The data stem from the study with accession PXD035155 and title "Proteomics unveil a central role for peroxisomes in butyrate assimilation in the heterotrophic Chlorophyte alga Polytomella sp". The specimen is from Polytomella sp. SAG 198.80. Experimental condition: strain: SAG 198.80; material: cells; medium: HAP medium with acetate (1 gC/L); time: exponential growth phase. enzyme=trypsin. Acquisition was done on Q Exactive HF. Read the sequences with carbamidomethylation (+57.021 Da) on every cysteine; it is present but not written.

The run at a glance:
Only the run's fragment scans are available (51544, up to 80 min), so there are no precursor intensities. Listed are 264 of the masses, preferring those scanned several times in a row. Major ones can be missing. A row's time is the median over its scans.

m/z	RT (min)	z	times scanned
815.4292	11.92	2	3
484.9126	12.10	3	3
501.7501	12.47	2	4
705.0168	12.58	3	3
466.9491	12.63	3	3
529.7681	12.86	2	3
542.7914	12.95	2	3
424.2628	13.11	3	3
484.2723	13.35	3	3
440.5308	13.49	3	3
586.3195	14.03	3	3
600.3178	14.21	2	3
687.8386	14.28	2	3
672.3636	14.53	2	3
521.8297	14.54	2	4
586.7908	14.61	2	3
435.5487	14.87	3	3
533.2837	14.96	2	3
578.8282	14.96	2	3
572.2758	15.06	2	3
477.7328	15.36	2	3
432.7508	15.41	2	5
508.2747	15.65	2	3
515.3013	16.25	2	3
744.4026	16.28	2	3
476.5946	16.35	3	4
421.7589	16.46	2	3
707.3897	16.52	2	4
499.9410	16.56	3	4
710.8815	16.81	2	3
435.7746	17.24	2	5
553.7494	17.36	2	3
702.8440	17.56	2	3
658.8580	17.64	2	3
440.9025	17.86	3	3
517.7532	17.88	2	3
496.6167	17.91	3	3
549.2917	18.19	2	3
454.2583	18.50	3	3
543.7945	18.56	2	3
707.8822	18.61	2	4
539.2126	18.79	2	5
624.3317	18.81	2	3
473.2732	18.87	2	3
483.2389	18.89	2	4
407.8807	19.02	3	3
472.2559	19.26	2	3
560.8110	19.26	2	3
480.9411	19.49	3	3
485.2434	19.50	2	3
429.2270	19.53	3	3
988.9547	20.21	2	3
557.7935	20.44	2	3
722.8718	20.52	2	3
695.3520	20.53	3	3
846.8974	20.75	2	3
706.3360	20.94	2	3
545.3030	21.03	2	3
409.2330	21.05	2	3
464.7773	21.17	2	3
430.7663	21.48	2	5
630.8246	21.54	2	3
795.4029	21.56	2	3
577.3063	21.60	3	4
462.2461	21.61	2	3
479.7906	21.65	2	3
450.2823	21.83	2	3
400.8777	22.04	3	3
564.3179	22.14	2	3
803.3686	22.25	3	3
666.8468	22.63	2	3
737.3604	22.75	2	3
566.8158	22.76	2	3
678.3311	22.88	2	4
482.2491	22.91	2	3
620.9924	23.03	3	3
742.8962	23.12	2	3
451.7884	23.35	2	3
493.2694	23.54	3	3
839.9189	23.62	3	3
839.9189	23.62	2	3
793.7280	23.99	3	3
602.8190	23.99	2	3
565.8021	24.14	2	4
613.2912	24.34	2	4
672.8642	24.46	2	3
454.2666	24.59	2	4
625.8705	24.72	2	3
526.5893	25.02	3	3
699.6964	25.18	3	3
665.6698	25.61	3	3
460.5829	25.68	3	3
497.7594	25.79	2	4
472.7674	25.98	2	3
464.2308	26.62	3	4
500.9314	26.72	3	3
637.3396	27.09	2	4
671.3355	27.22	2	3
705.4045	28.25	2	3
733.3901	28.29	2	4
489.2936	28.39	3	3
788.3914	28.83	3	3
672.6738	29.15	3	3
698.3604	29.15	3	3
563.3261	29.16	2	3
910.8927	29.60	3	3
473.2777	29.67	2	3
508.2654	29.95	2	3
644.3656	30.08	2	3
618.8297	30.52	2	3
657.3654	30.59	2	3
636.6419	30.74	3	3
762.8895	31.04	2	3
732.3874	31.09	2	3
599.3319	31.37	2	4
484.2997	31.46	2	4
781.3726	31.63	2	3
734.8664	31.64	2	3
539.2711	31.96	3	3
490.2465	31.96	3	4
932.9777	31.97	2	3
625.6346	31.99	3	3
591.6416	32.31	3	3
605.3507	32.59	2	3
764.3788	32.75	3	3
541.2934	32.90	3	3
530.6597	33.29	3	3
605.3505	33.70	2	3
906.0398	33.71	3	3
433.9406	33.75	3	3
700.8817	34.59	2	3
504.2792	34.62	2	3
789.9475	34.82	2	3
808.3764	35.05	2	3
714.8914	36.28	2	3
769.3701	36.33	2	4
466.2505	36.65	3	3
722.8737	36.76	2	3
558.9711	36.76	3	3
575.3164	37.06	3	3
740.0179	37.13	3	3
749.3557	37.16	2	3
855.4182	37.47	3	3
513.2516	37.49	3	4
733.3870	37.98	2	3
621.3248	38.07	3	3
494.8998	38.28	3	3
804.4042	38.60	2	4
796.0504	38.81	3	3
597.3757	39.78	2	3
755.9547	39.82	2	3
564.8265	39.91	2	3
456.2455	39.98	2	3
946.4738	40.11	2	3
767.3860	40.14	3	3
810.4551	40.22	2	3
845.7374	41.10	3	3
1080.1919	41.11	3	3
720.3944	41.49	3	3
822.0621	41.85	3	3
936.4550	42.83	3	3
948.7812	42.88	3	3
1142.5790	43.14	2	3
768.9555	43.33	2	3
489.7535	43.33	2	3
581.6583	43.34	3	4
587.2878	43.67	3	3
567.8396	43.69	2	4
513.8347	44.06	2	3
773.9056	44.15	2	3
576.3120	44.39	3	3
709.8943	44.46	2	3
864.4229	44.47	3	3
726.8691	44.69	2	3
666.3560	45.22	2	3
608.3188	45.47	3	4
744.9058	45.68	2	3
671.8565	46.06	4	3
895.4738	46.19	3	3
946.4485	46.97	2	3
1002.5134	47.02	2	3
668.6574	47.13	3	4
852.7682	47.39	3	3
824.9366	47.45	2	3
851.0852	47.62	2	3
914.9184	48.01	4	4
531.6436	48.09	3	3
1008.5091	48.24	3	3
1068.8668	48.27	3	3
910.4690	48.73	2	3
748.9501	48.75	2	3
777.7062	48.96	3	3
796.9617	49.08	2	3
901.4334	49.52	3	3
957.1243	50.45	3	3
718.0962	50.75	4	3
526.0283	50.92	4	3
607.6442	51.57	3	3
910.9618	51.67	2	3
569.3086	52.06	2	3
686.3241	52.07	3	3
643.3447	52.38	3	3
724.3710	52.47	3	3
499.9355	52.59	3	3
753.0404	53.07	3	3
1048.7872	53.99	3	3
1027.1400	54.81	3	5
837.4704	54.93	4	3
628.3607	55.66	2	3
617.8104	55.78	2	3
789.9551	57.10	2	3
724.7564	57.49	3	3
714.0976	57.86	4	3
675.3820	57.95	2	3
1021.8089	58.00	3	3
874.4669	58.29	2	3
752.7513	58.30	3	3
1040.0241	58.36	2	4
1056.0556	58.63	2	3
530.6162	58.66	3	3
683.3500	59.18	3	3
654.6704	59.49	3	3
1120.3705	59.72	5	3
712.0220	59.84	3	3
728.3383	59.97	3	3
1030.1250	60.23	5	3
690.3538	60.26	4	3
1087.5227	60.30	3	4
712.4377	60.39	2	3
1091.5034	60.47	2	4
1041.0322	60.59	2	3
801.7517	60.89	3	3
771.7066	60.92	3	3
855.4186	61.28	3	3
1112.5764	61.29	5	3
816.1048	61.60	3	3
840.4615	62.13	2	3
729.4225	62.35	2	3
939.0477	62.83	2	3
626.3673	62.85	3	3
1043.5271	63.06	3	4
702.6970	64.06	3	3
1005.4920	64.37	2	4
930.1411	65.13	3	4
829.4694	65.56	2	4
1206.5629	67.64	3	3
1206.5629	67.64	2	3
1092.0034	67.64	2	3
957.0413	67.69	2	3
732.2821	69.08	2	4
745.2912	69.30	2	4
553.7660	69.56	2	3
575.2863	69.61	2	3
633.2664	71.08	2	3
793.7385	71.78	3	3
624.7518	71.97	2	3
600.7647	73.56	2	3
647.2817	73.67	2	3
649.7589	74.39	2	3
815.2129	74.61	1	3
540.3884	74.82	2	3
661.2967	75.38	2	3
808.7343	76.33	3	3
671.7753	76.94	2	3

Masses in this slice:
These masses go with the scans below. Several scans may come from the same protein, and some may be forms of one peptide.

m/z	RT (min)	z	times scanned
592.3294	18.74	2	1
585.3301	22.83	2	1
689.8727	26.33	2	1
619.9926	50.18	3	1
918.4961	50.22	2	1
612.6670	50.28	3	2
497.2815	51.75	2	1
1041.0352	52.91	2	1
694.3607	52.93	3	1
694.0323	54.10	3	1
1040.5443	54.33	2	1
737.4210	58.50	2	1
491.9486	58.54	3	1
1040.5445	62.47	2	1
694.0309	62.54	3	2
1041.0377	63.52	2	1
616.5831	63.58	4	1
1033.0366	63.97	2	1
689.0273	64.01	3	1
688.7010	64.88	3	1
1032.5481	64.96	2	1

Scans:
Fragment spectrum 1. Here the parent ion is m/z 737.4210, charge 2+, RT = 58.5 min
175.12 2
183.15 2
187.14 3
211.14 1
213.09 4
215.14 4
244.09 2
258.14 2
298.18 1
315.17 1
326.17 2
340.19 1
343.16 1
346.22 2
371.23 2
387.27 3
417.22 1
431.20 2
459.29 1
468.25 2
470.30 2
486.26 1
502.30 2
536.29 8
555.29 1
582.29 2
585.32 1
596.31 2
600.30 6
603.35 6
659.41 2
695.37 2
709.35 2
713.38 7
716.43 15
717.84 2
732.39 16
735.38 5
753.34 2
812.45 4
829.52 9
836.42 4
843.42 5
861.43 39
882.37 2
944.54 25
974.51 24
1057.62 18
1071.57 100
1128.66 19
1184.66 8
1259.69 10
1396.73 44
Explained peaks: {"y5": 459.29, "y7": 659.41, "y8": 716.43, "y9": 829.52, "y10": 944.54, "y11": 1057.62, "y12": 1128.66, "y13": 1259.69, "b2": 215.14, "b4": 417.22, "y3-NH3": 258.14, "a2": 187.14, "int LGSL": 371.23, "int MALD": 431.20}
Leading candidate: TLMALDLGSLIAGAK
Conf.: 99%
Could also be: none found

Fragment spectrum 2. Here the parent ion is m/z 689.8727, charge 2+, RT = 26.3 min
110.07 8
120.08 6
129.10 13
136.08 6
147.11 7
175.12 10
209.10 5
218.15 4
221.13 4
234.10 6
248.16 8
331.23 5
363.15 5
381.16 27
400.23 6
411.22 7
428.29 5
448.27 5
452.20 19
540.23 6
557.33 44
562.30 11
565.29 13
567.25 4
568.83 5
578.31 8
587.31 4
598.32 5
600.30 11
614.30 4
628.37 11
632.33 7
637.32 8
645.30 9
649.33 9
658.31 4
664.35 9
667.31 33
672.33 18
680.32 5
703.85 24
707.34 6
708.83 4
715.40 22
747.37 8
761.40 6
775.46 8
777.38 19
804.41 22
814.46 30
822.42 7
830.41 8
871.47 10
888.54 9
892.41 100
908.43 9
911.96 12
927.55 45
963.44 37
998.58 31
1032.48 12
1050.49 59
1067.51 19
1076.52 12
Explained peaks: {"y1": 147.11, "y2": 218.15, "y3": 331.23, "y5": 557.33, "y6": 628.37, "y7": 715.40, "y8": 814.46, "y9": 927.55, "y10": 998.58, "b3": 381.16, "b4": 452.20, "b5": 565.29, "b6": 664.35, "b8": 822.42, "y1-H2O": 129.10, "b3-H2O": 363.15, "b8-H2O": 804.41, "int APEL": 411.22, "Imm-H": 110.07}
Leading candidate: GWHAIVSAPELAK
Conf.: 99%
Could also be: none found
Further peaks fit a co-eluting peptide: IRYESQDASKLDLVSLTK, 3+, precursor 689.37. Ions: y2 248.16, y4 448.27, b4 562.30, b5 649.33, y8 888.54, b7 892.41, b8 963.44

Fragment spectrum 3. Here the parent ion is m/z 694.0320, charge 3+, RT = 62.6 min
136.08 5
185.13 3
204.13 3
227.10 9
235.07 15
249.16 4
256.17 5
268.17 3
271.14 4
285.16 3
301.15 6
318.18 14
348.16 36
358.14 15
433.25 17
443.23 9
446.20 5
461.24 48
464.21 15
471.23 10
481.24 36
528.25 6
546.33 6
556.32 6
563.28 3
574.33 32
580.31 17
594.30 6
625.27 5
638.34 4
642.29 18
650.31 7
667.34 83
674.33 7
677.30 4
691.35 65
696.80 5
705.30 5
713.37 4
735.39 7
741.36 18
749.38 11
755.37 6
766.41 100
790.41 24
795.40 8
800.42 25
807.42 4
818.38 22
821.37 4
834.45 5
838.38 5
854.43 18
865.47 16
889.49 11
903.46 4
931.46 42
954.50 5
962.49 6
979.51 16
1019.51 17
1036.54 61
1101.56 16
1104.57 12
Explained peaks: {"y2": 204.13, "y3": 318.18, "y4": 481.24, "y5": 580.31, "y6": 667.34, "y7": 766.41, "y8": 865.47, "y9": 979.51, "y10": 1036.54, "b2": 235.07, "b3": 348.16, "b4": 461.24, "b5": 574.33, "b7": 800.42, "b8": 931.46, "b10": 1101.56, "y3-NH3": 301.15, "y4-NH3": 464.21, "y5-NH3": 563.28, "y6-NH3": 650.31, "y7-NH3": 749.38, "y9-NH3": 962.49, "y10-NH3": 1019.51, "b4-H2O": 443.23, "b5-H2O": 556.32, "a4": 433.25, "a5": 546.33, "a8": 903.46, "int PE": 227.10, "int GNV": 271.14, "int IGN": 285.16, "int PEM": 358.14, "int IPEM": 471.23, "int PEMIG": 528.25, "int PEMIGN": 642.29, "Imm-Y": 136.08}
Leading candidate: SM[+15.9949]LIIPEMIGNVVSVYNGK
Conf.: 99%
Could also be: none found

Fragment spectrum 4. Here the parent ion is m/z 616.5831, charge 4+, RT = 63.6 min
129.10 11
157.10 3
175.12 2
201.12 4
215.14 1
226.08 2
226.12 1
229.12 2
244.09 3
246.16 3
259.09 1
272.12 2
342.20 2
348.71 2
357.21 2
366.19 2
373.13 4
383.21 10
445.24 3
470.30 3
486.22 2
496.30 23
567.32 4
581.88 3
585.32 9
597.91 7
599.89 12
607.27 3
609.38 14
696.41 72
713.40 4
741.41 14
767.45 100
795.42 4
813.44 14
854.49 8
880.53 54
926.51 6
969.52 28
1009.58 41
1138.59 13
Explained peaks: {"y1": 175.12, "y2": 246.16, "y3": 383.21, "y4": 496.30, "y5": 609.38, "y6": 696.41, "y6++": 348.71, "y7": 767.45, "y8": 880.53, "y9": 1009.58, "b2": 157.10, "b3": 272.12, "b7": 741.41, "b8": 854.49, "b9": 969.52, "y3-NH3": 366.19, "a2": 129.10, "int SL": 201.12, "int EN-H2O": 226.08, "int DL": 229.12, "int EN": 244.09, "int EE": 259.09, "int LLD": 342.20, "int LDK": 357.21, "int ENE": 373.13, "int LDKL": 470.30, "int LENE": 486.22}
Leading candidate: GVDLDKLLDLENEELASLLHAR
Conf.: 99%
Could also be: none found

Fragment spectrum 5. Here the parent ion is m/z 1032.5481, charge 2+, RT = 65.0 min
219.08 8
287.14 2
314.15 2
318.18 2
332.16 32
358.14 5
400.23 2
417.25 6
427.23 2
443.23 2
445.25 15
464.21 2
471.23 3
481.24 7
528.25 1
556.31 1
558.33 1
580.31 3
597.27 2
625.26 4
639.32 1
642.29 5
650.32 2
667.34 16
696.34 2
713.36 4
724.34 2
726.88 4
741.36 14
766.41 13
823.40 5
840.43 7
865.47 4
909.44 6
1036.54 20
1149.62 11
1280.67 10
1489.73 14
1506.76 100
Compared with scan 3, this peptide measures about 15.99 Da lighter. Shared peaks include that scan's y3, y4, y5, y6, y7, y8 and y10. Shifted by that mass: that scan's b2 to 219.08, b3 to 332.16, b4 to 445.25, b5 to 558.33.
Explained peaks: {"y3": 318.18, "y4": 481.24, "y5": 580.31, "y6": 667.34, "y7": 766.41, "y8": 865.47, "y10": 1036.54, "y11": 1149.62, "y12": 1280.67, "y14": 1506.76, "b2": 219.08, "b3": 332.16, "b4": 445.25, "b5": 558.33, "y4-NH3": 464.21, "y6-NH3": 650.32, "y14-NH3": 1489.73, "b3-H2O": 314.15, "b4-H2O": 427.23, "a4": 417.25, "int PEM": 358.14, "int IPEM": 471.23, "int PEMIG": 528.25, "int PEMIGN": 642.29}
Leading candidate: SMLIIPEMIGNVVSVYNGK
Conf.: 99%
Could also be: none found

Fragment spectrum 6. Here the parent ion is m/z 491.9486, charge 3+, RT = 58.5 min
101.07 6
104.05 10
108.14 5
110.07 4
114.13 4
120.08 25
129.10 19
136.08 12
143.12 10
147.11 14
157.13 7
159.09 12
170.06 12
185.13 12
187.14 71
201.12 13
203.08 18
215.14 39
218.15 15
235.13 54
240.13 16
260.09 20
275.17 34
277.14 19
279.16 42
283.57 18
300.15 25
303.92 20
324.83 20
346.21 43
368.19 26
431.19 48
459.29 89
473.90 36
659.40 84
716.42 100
Same neutral mass as scan 1, at another charge and at about the same time. Shared peaks include scan 1's b2, y5, y7 and y8.
Explained peaks: {"y1": 147.11, "y2": 218.15, "y3": 275.17, "y4": 346.21, "y5": 459.29, "y7": 659.40, "y8": 716.42, "b2": 215.14, "y1-H2O": 129.10, "y2-NH3": 201.12, "a2": 187.14, "int AL-CO": 157.13, "int AL": 185.13, "int MA": 203.08, "int ALD": 300.15, "int MALD": 431.19, "Imm-M": 104.05}
Leading candidate: TLMALDLGSLIAGAK
Conf.: 99%
Could also be: none found

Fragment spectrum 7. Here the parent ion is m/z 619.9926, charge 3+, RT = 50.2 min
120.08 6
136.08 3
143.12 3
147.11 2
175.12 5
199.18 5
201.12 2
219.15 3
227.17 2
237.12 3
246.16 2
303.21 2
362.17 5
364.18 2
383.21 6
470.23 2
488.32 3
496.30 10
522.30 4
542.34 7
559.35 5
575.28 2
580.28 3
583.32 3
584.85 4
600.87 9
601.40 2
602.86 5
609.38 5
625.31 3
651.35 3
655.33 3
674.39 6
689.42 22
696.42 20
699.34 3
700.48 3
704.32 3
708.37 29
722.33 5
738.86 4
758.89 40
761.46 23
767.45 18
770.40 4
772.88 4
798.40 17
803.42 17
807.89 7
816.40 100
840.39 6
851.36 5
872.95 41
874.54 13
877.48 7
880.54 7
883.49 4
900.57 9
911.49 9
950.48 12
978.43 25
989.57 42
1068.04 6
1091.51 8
Against scan 4, the neutral mass is about 605.35 Da lighter. Shared peaks include scan 4's y1, y2, y3, y4, y5, y6, y7 and y8.
Explained peaks: {"y1": 175.12, "y2": 246.16, "y3": 383.21, "y4": 496.30, "y5": 609.38, "y6": 696.42, "y7": 767.45, "y8": 880.54, "y13++": 758.89, "y14++": 816.40, "y15++": 872.95, "b2": 227.17, "b8": 978.43, "b9": 1091.51, "y14-NH3++": 807.89, "b14-NH3++": 798.40, "a2": 199.18, "int SL": 201.12}
Leading candidate: LLDLENEELASLLHAR + a sodium ion in place of a proton (+21.982 Da) (site open)
Conf.: 90%
Could also be: none found

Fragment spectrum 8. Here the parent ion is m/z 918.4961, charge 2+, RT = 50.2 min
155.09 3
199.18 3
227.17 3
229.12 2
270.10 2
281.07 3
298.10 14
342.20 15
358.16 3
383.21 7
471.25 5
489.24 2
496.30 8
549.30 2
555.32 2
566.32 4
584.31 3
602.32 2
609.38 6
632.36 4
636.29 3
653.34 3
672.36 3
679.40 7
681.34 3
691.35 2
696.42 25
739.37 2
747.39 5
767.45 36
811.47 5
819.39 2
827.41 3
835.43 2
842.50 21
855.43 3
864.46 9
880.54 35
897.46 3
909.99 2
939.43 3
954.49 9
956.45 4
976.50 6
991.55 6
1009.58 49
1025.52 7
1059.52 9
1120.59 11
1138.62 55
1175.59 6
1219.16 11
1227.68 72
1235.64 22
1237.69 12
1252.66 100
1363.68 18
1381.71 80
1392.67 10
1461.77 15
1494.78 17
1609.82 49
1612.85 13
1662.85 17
Relative to scan 7, the neutral mass is about 21.98 Da lighter. Recurring here: that scan's b2, y3, y4, y5, y6, y7 and y8. Moved by the same mass: that scan's b8 to 956.45.
Explained peaks: {"y3": 383.21, "y4": 496.30, "y5": 609.38, "y6": 696.42, "y7": 767.45, "y8": 880.54, "y9": 1009.58, "y10": 1138.62, "y11": 1252.66, "y12": 1381.71, "y12++": 691.35, "y13": 1494.78, "y14": 1609.82, "b2": 227.17, "b3": 342.20, "b7": 827.41, "b8": 956.45, "y11-NH3": 1235.64, "b5-H2O": 566.32, "b6-NH3": 681.34, "b8-NH3": 939.43, "a2": 199.18, "parent-NH3++": 909.99, "int LD": 229.12, "int DLE": 358.16, "int LDLE": 471.25}
Leading candidate: LLDLENEELASLLHAR
Conf.: 99%
Could also be: none found

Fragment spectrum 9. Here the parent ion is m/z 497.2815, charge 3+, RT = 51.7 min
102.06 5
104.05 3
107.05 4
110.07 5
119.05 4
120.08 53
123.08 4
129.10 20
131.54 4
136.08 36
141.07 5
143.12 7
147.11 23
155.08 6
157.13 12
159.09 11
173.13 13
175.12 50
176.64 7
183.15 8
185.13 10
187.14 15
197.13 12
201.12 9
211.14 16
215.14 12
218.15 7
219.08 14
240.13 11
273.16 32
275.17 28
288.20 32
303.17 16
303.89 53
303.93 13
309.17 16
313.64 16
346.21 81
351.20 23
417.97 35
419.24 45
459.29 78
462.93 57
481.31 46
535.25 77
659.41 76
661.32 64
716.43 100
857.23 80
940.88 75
Compared with scan 1, this peptide measures about 16.00 Da heavier. Recurring here: scan 1's b2, y5, y7 and y8.
Explained peaks: {"y1": 147.11, "y2": 218.15, "y3": 275.17, "y4": 346.21, "y5": 459.29, "y7": 659.41, "y8": 716.43, "b2": 215.14, "b6": 661.32, "y1-H2O": 129.10, "y2-NH3": 201.12, "b2-H2O": 197.13, "a2": 187.14, "Imm-M": 104.05}
Leading candidate: TLM[+15.9949]ALDLGSLIAGAK
Conf.: 99%
Could also be: none found

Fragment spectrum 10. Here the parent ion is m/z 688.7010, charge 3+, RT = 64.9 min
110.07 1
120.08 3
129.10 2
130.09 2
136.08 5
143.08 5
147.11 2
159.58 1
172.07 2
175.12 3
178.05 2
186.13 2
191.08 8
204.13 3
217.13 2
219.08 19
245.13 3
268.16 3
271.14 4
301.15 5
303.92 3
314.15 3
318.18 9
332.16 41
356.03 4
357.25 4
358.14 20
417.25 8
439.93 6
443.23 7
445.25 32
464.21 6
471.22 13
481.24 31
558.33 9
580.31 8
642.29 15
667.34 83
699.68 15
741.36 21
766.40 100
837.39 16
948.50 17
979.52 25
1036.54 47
The same neutral mass as scan 5, in a different charge state and at about the same time. Recurring here: that scan's b4, b5, y3, y4, y5, y6, y7 and y10.
Explained peaks: {"y1": 147.11, "y2": 204.13, "y3": 318.18, "y4": 481.24, "y5": 580.31, "y6": 667.34, "y7": 766.40, "y9": 979.52, "y10": 1036.54, "b2": 219.08, "b3": 332.16, "b4": 445.25, "b5": 558.33, "y1-H2O": 129.10, "y1-NH3": 130.09, "y2-H2O": 186.13, "y3-NH3": 301.15, "y4-NH3": 464.21, "b3-H2O": 314.15, "a2": 191.08, "a4": 417.25, "int GN": 172.07, "int ML-CO": 217.13, "int ML": 245.13, "int GNV": 271.14, "int PEM": 358.14, "int IPEM": 471.22, "int PEMIGN": 642.29, "Imm-Y": 136.08}
Leading candidate: SMLIIPEMIGNVVSVYNGK
Conf.: 99%
Could also be: none found

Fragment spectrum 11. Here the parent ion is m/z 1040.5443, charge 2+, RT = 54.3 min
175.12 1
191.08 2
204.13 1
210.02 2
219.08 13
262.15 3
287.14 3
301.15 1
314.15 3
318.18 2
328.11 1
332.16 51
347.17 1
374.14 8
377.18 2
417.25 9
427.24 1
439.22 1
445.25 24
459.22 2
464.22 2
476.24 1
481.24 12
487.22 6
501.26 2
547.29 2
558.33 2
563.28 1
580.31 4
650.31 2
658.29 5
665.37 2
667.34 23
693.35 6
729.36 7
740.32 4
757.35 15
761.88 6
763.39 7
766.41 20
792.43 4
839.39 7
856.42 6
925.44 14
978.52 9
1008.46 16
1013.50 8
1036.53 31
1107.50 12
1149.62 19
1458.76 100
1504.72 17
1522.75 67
Same neutral mass as scan 3, in a different charge state, but 8 min earlier. A modification may sit on another residue here, which would move the fragments between the two sites. Shared peaks include that scan's y2, y3, y4, y5, y6, y7 and y10.
Explained peaks: {"y2": 204.13, "y3": 318.18, "y4": 481.24, "y5": 580.31, "y6": 667.34, "y7": 766.41, "y10": 1036.53, "y11": 1149.62, "y14": 1522.75, "y14++": 761.88, "b2": 219.08, "b3": 332.16, "b4": 445.25, "b5": 558.33, "y3-NH3": 301.15, "y4-NH3": 464.22, "y5-NH3": 563.28, "y6-NH3": 650.31, "y14-CH4SO": 1458.76, "b3-H2O": 314.15, "b4-H2O": 427.24, "a2": 191.08, "a4": 417.25, "int PEM[+15.9949]": 374.14, "int VYN": 377.18, "int IPEM[+15.9949]": 487.22, "int PEM[+15.9949]IGN": 658.29}
Leading candidate: SMLIIPEM[+15.9949]IGNVVSVYNGK
Conf.: 99%
Could also be: none found

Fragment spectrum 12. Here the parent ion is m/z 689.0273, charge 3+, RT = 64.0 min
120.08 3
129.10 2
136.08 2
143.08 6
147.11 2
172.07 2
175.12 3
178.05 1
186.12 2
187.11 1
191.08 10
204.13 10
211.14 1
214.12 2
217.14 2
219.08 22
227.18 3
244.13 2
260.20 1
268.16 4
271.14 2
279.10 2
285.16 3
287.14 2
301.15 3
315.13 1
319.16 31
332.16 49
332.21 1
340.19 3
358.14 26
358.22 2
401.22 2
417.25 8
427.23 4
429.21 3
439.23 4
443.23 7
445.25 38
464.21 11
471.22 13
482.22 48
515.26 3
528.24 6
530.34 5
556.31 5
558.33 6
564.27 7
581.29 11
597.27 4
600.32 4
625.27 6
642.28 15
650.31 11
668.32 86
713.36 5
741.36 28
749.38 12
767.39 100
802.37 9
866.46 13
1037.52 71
Relative to scan 5, the neutral mass is about 0.98 Da heavier. Shared peaks include scan 5's b2, b3, b4 and b5. Shifted by that mass: that scan's y3 to 319.16, y4 to 482.22, y5 to 581.29, y6 to 668.32, y7 to 767.39.
Explained peaks: {"y1": 147.11, "y2": 204.13, "y3": 319.16, "y4": 482.22, "y5": 581.29, "y6": 668.32, "y7": 767.39, "y8": 866.46, "y10": 1037.52, "b2": 219.08, "b3": 332.16, "b4": 445.25, "b5": 558.33, "y1-H2O": 129.10, "y2-H2O": 186.12, "y2-NH3": 187.11, "y3-H2O": 301.15, "y4-H2O": 464.21, "y5-NH3": 564.27, "y6-H2O": 650.31, "y7-H2O": 749.38, "b4-H2O": 427.23, "a2": 191.08, "a4": 417.25, "a5": 530.34, "int GN": 172.07, "int IP": 211.14, "int NV": 214.12, "int LI": 227.18, "int GNV": 271.14, "int YN[+0.9840]": 279.10, "int IGN": 285.16, "int IPE": 340.19, "int PEM": 358.14, "int MLI": 358.22, "int IPEM": 471.22, "Imm-Y": 136.08}
Leading candidate: SMLIIPEMIGNVVSVYN[+0.9840]GK
Conf.: 99%
Could also be: none found

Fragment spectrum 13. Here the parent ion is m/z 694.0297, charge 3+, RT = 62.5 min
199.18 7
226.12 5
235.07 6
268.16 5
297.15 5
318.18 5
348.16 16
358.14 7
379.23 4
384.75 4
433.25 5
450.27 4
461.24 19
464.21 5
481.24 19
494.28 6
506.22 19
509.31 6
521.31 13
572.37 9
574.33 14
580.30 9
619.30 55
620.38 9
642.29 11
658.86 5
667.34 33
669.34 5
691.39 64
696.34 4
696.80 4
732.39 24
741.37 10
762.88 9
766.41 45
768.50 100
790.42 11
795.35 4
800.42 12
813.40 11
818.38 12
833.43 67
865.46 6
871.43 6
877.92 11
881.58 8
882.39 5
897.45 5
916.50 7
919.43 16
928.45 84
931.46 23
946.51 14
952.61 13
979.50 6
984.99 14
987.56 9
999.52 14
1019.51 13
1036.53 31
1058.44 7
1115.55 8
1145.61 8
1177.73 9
Same neutral mass as scan 11, at another charge, but 8 min later. A modification may sit on another residue here, which would move the fragments between the two sites. Shared peaks include that scan's y3, y4, y5, y6, y7 and y10.
Explained peaks: {"y3": 318.18, "y4": 481.24, "y5": 580.30, "y6": 667.34, "y7": 766.41, "y8": 865.46, "y8++": 433.25, "y9": 979.50, "y10": 1036.53, "b2": 235.07, "b3": 348.16, "b4": 461.24, "b5": 574.33, "b7": 800.42, "b8": 931.46, "y4-NH3": 464.21, "y10-NH3": 1019.51, "y13-H2O++": 696.34, "int PEM": 358.14, "int PEMIGN": 642.29}
Leading candidate: SM[+15.9949]LIIPEMIGNVVSVYNGK
Conf.: 99%
Could also be: none found
Further peaks fit a co-eluting peptide: VLPPALAAVAPQAIPVALAGLK, 3+, precursor 694.10. Ions: y6 572.37, y8 768.50, y9 881.58, y10 952.61, y12 1177.73

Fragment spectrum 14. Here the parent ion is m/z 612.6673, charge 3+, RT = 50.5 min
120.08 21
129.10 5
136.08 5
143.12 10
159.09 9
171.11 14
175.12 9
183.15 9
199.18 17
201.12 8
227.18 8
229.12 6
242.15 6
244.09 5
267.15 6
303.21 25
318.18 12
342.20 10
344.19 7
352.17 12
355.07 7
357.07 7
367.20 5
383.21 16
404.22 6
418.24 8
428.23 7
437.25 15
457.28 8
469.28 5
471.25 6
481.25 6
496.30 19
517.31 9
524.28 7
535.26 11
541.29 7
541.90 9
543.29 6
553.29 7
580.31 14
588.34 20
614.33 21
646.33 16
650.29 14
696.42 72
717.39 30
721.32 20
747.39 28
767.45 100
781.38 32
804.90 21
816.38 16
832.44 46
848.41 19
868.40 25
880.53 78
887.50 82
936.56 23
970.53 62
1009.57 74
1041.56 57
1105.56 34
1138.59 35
Same neutral mass as scan 8, in a different charge state and at about the same time. The peaks in common include that scan's b2, b3, y3, y4, y6, y7, y8 and y9.
Explained peaks: {"y1": 175.12, "y3": 383.21, "y4": 496.30, "y6": 696.42, "y7": 767.45, "y8": 880.53, "y9": 1009.57, "b2": 227.18, "b3": 342.20, "a2": 199.18, "int LDLE": 471.25}
Leading candidate: LLDLENEELASLLHAR
Conf.: 99%
Could also be: none found

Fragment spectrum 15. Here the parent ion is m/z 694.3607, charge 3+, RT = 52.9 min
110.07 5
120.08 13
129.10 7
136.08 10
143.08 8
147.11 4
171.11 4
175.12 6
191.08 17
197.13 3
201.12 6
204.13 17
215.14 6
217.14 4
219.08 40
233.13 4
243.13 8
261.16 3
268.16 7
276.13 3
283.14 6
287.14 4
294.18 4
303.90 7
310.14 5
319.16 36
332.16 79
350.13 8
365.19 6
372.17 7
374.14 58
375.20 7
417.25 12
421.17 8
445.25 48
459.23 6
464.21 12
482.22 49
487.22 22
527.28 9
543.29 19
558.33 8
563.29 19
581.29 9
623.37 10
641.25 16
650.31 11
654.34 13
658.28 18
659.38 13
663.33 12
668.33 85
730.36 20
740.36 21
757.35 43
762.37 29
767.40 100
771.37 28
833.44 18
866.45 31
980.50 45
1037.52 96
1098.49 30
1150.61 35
Relative to scan 3, this peptide measures about 0.99 Da heavier. The peaks in common include scan 3's y2. Moved by the same mass: that scan's y3 to 319.16, y4 to 482.22, y5 to 581.29, y6 to 668.33, y7 to 767.40.
Explained peaks: {"y1": 147.11, "y2": 204.13, "y3": 319.16, "y4": 482.22, "y5": 581.29, "y6": 668.33, "y7": 767.40, "y9": 980.50, "y10": 1037.52, "y11": 1150.61, "y14++": 762.37, "b2": 219.08, "b3": 332.16, "b4": 445.25, "b5": 558.33, "y1-H2O": 129.10, "y4-H2O": 464.21, "y6-H2O": 650.31, "y7-H2O++": 375.20, "a2": 191.08, "a4": 417.25, "int IG": 171.11, "int PEM[+15.9949]": 374.14, "int IPEM[+15.9949]": 487.22, "Imm-Y": 136.08}
Leading candidate: SMLIIPEM[+15.9949]IGNVVSVYN[+0.9840]GK
Conf.: 98%
Could also be: none found

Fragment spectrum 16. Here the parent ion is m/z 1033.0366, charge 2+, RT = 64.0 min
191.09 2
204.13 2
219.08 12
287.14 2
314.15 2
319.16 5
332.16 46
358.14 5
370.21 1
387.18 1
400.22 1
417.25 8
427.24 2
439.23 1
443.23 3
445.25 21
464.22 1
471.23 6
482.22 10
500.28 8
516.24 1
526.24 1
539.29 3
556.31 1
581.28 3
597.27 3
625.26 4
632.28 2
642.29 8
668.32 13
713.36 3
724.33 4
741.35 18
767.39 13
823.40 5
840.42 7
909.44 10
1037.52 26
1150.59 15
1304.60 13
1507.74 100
Same neutral mass as scan 12, in a different charge state and at about the same time. Shared peaks include scan 12's b3, b4, y2, y3, y4, y6, y7 and y10.
Explained peaks: {"y2": 204.13, "y3": 319.16, "y4": 482.22, "y6": 668.32, "y7": 767.39, "y10": 1037.52, "y11": 1150.59, "y14": 1507.74, "b2": 219.08, "b3": 332.16, "b4": 445.25, "y4-H2O": 464.22, "b3-H2O": 314.15, "b4-H2O": 427.24, "a2": 191.09, "a4": 417.25, "int PEM": 358.14, "int GNVV": 370.21, "int IPEM": 471.23, "int PEMIGN": 642.29}
Leading candidate: SMLIIPEMIGNVVSVYN[+0.9840]GK
Conf.: 99%
Could also be: none found

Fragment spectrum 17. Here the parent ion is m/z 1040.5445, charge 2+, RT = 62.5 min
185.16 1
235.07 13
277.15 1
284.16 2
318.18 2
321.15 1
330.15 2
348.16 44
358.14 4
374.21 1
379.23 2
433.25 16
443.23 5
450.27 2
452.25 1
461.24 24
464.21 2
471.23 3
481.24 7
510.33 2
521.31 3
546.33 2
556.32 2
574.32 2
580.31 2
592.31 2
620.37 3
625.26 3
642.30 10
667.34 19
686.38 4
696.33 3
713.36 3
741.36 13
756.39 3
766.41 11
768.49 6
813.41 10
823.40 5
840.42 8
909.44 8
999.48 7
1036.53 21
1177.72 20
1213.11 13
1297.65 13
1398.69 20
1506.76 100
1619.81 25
Same neutral mass as scan 3, at another charge and at about the same time. The peaks in common include that scan's b4, b5, y3, y4, y5, y6, y7 and y10.
Explained peaks: {"y3": 318.18, "y4": 481.24, "y5": 580.31, "y6": 667.34, "y7": 766.41, "y10": 1036.53, "y14": 1506.76, "b2": 235.07, "b3": 348.16, "b4": 461.24, "b5": 574.32, "y4-NH3": 464.21, "b3-CH4SO": 284.16, "b3-H2O": 330.15, "b4-H2O": 443.23, "b5-CH4SO": 510.33, "b5-H2O": 556.32, "b12-NH3": 1297.65, "a4": 433.25, "a5": 546.33, "int PEM": 358.14, "int M[+15.9949]LI": 374.21, "int IPEM": 471.23}
Leading candidate: SM[+15.9949]LIIPEMIGNVVSVYNGK
Conf.: 99%
Could also be: none found

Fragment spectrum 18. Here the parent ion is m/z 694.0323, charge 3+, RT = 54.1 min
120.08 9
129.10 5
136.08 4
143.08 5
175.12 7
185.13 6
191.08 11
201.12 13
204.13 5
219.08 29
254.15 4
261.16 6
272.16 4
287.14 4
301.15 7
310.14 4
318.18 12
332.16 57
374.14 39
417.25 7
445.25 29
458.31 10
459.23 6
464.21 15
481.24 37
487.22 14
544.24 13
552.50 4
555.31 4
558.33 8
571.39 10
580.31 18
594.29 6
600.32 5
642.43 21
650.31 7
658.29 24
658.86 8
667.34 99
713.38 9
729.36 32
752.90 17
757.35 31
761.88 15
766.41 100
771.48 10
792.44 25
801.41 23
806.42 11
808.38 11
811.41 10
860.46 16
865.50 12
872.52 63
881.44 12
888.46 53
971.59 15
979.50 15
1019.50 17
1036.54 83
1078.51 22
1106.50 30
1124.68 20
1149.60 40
The same neutral mass as scan 17, in a different charge state, but 8 min earlier. A modification may sit on another residue here, which would move the fragments between the two sites. The peaks in common include that scan's y3, y4, y5, y6, y7 and y10.
Explained peaks: {"y2": 204.13, "y3": 318.18, "y4": 481.24, "y5": 580.31, "y6": 667.34, "y7": 766.41, "y10": 1036.54, "y14++": 761.88, "b2": 219.08, "b3": 332.16, "b4": 445.25, "b5": 558.33, "y1-H2O": 129.10, "y3-NH3": 301.15, "y4-NH3": 464.21, "y6-NH3": 650.31, "a2": 191.08, "a4": 417.25, "int PEM[+15.9949]": 374.14, "int IPEM[+15.9949]": 487.22, "int PEM[+15.9949]IG": 544.24, "int PEM[+15.9949]IGN": 658.29, "Imm-Y": 136.08}
Leading candidate: SMLIIPEM[+15.9949]IGNVVSVYNGK
Conf.: 99%
Could also be: none found

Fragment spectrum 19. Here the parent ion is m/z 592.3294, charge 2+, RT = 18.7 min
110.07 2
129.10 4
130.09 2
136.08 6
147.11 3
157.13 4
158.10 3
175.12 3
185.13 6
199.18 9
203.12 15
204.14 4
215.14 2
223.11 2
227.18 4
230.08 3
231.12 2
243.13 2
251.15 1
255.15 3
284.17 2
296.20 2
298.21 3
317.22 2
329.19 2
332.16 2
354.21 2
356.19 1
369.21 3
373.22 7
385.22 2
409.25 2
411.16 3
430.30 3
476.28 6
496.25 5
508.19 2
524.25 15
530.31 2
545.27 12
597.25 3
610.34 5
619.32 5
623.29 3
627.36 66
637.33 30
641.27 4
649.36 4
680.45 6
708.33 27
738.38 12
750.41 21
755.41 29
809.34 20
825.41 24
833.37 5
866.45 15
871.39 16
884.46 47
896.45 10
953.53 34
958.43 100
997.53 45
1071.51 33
Explained peaks: {"y1": 175.12, "y5": 530.31, "y6": 627.36, "y7": 755.41, "y8": 884.46, "y9": 997.53, "b2": 185.13, "b3": 298.21, "y6-NH3": 610.34, "y7-NH3": 738.38, "y8-H2O": 866.45, "b4-H2O": 409.25, "a2": 157.13, "int NGIA": 356.19}
Leading candidate: ALLEQPNGIAR via the M+2 peak
Conf.: 99%
Could also be: none found

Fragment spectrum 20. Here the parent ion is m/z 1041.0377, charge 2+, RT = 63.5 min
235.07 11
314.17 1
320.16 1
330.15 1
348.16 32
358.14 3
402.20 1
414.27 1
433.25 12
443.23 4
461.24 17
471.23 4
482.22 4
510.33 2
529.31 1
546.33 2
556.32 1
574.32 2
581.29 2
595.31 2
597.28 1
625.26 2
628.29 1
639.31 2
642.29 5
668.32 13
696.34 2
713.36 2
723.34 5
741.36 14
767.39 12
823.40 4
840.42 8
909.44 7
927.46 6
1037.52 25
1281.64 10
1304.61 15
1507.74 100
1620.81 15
The same neutral mass as scan 15, in a different charge state, but 11 min later. A modification may sit on another residue here, which would move the fragments between the two sites. Recurring here: that scan's y4, y5, y6, y7 and y10.
Explained peaks: {"y4": 482.22, "y5": 581.29, "y6": 668.32, "y7": 767.39, "y10": 1037.52, "y12": 1281.64, "y14": 1507.74, "y15": 1620.81, "b2": 235.07, "b3": 348.16, "b4": 461.24, "b5": 574.32, "b3-H2O": 330.15, "b4-H2O": 443.23, "b5-CH4SO": 510.33, "b5-H2O": 556.32, "a3": 320.16, "a4": 433.25, "a5": 546.33, "int PEM": 358.14, "int IPEM": 471.23, "int PEMIGN": 642.29}
Leading candidate: SM[+15.9949]LIIPEMIGNVVSVYN[+0.9840]GK
Conf.: 90%
Could also be: none found

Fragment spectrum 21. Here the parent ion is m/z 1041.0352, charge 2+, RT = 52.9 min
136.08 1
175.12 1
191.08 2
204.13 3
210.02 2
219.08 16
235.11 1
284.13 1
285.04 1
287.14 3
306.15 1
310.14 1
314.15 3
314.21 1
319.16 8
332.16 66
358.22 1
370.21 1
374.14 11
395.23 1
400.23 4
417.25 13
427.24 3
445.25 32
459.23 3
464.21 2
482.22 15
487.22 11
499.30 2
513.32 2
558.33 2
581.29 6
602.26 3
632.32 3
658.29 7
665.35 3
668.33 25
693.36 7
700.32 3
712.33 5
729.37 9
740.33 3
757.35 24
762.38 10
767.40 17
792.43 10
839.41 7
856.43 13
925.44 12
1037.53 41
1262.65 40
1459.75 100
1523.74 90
Same neutral mass as scan 15, in a different charge state and at about the same time. The peaks in common include that scan's y2, y3, y4, y5, y6, y7, y10 and y14++.
Explained peaks: {"y2": 204.13, "y3": 319.16, "y4": 482.22, "y5": 581.29, "y6": 668.33, "y7": 767.40, "y10": 1037.53, "y14": 1523.74, "y14++": 762.38, "b2": 219.08, "b3": 332.16, "b4": 445.25, "b5": 558.33, "y4-H2O": 464.21, "y14-CH4SO": 1459.75, "b3-H2O": 314.15, "b4-H2O": 427.24, "a2": 191.08, "a4": 417.25, "int MLI": 358.22, "int GNVV": 370.21, "int PEM[+15.9949]": 374.14, "int IPEM[+15.9949]": 487.22, "Imm-Y": 136.08}
Leading candidate: SMLIIPEM[+15.9949]IGNVVSVYN[+0.9840]GK
Conf.: 98%
Could also be: none found

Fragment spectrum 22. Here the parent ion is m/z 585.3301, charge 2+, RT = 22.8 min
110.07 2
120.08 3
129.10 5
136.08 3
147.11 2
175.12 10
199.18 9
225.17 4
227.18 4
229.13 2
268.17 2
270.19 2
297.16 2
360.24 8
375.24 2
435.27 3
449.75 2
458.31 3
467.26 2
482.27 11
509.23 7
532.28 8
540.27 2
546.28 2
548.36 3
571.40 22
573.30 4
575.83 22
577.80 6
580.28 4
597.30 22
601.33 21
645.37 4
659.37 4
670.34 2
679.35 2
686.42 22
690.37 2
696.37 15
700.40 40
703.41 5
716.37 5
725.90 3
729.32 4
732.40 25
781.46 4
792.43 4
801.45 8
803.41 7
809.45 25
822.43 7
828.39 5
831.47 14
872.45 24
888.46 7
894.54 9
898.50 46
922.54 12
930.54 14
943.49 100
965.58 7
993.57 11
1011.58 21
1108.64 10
Explained peaks: {"y1": 175.12, "y3": 375.24, "y5": 601.33, "y6": 700.40, "y8": 872.45, "y9": 943.49, "b2": 227.18, "a2": 199.18}
Leading candidate: IIAGDVPESLR
Conf.: 99%
Could also be: none found
Further peaks fit a co-eluting peptide: RLPDDVLIAR, 2+, precursor 584.35. Ions: b2 270.19, b4 482.27, y5 571.40, b5 597.30, y6 686.42, b6 696.37, y7 801.45, b7 809.45, y8 898.50, b8 922.54, b9 993.57, y9 1011.58

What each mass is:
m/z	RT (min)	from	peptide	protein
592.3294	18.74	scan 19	ALLEQPNGIAR via the M+2 peak	Clp R domain-containing protein (A0A7S0YRK3)
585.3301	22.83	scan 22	IIAGDVPESLR	Clp R domain-containing protein (A0A7S0YRK3)
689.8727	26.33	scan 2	GWHAIVSAPELAK	Clp R domain-containing protein (A0A7S0YRK3)
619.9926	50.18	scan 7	LLDLENEELASLLHAR, carrying a sodium ion in place of a proton (+21.982 Da) at an undetermined site	40S ribosomal protein S15 (A0A7S0UPX5)
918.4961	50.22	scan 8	LLDLENEELASLLHAR	40S ribosomal protein S15 (A0A7S0UPX5)
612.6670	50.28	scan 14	LLDLENEELASLLHAR	40S ribosomal protein S15 (A0A7S0UPX5)
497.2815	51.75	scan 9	TLM[+15.9949]ALDLGSLIAGAK	Clp R domain-containing protein (A0A7S0YRK3)
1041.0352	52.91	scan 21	SMLIIPEM[+15.9949]IGNVVSVYN[+0.9840]GK	40S ribosomal protein S15 (A0A7S0UPX5)
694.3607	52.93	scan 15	SMLIIPEM[+15.9949]IGNVVSVYN[+0.9840]GK	40S ribosomal protein S15 (A0A7S0UPX5)
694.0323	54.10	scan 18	SMLIIPEM[+15.9949]IGNVVSVYNGK	40S ribosomal protein S15 (A0A7S0UPX5)
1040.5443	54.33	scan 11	SMLIIPEM[+15.9949]IGNVVSVYNGK	40S ribosomal protein S15 (A0A7S0UPX5)
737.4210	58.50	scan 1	TLMALDLGSLIAGAK	Clp R domain-containing protein (A0A7S0YRK3)
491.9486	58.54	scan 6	TLMALDLGSLIAGAK	Clp R domain-containing protein (A0A7S0YRK3)
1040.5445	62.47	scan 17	SM[+15.9949]LIIPEMIGNVVSVYNGK	40S ribosomal protein S15 (A0A7S0UPX5)
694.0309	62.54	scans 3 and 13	SM[+15.9949]LIIPEMIGNVVSVYNGK	40S ribosomal protein S15 (A0A7S0UPX5)
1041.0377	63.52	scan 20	SM[+15.9949]LIIPEMIGNVVSVYN[+0.9840]GK	40S ribosomal protein S15 (A0A7S0UPX5)
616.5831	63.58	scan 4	GVDLDKLLDLENEELASLLHAR	40S ribosomal protein S15 (A0A7S0UPX5)
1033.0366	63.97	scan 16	SMLIIPEMIGNVVSVYN[+0.9840]GK	40S ribosomal protein S15 (A0A7S0UPX5)
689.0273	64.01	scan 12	SMLIIPEMIGNVVSVYN[+0.9840]GK	40S ribosomal protein S15 (A0A7S0UPX5)
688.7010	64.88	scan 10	SMLIIPEMIGNVVSVYNGK	40S ribosomal protein S15 (A0A7S0UPX5)
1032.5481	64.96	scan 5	SMLIIPEMIGNVVSVYNGK	40S ribosomal protein S15 (A0A7S0UPX5)

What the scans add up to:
- Scans 1, 2, 6, 9, 19 and 22: 4 peptides of Clp R domain-containing protein (PPAR00522_LOCUS20450, A0A7S0YRK3, Polytomella parva). These scans cover residues 111-123, 138-148, 331-341 and 344-358 of its 549 residues.
- Scans 3, 4, 5, 7, 8, 10, 11, 12, 13, 14, 15, 16, 17, 18, 20 and 21: 3 peptides of 40S ribosomal protein S15 (PPAR00522_LOCUS2500, A0A7S0UPX5, Polytomella parva). These scans cover residues 30-51 and 93-111 of its 156 residues.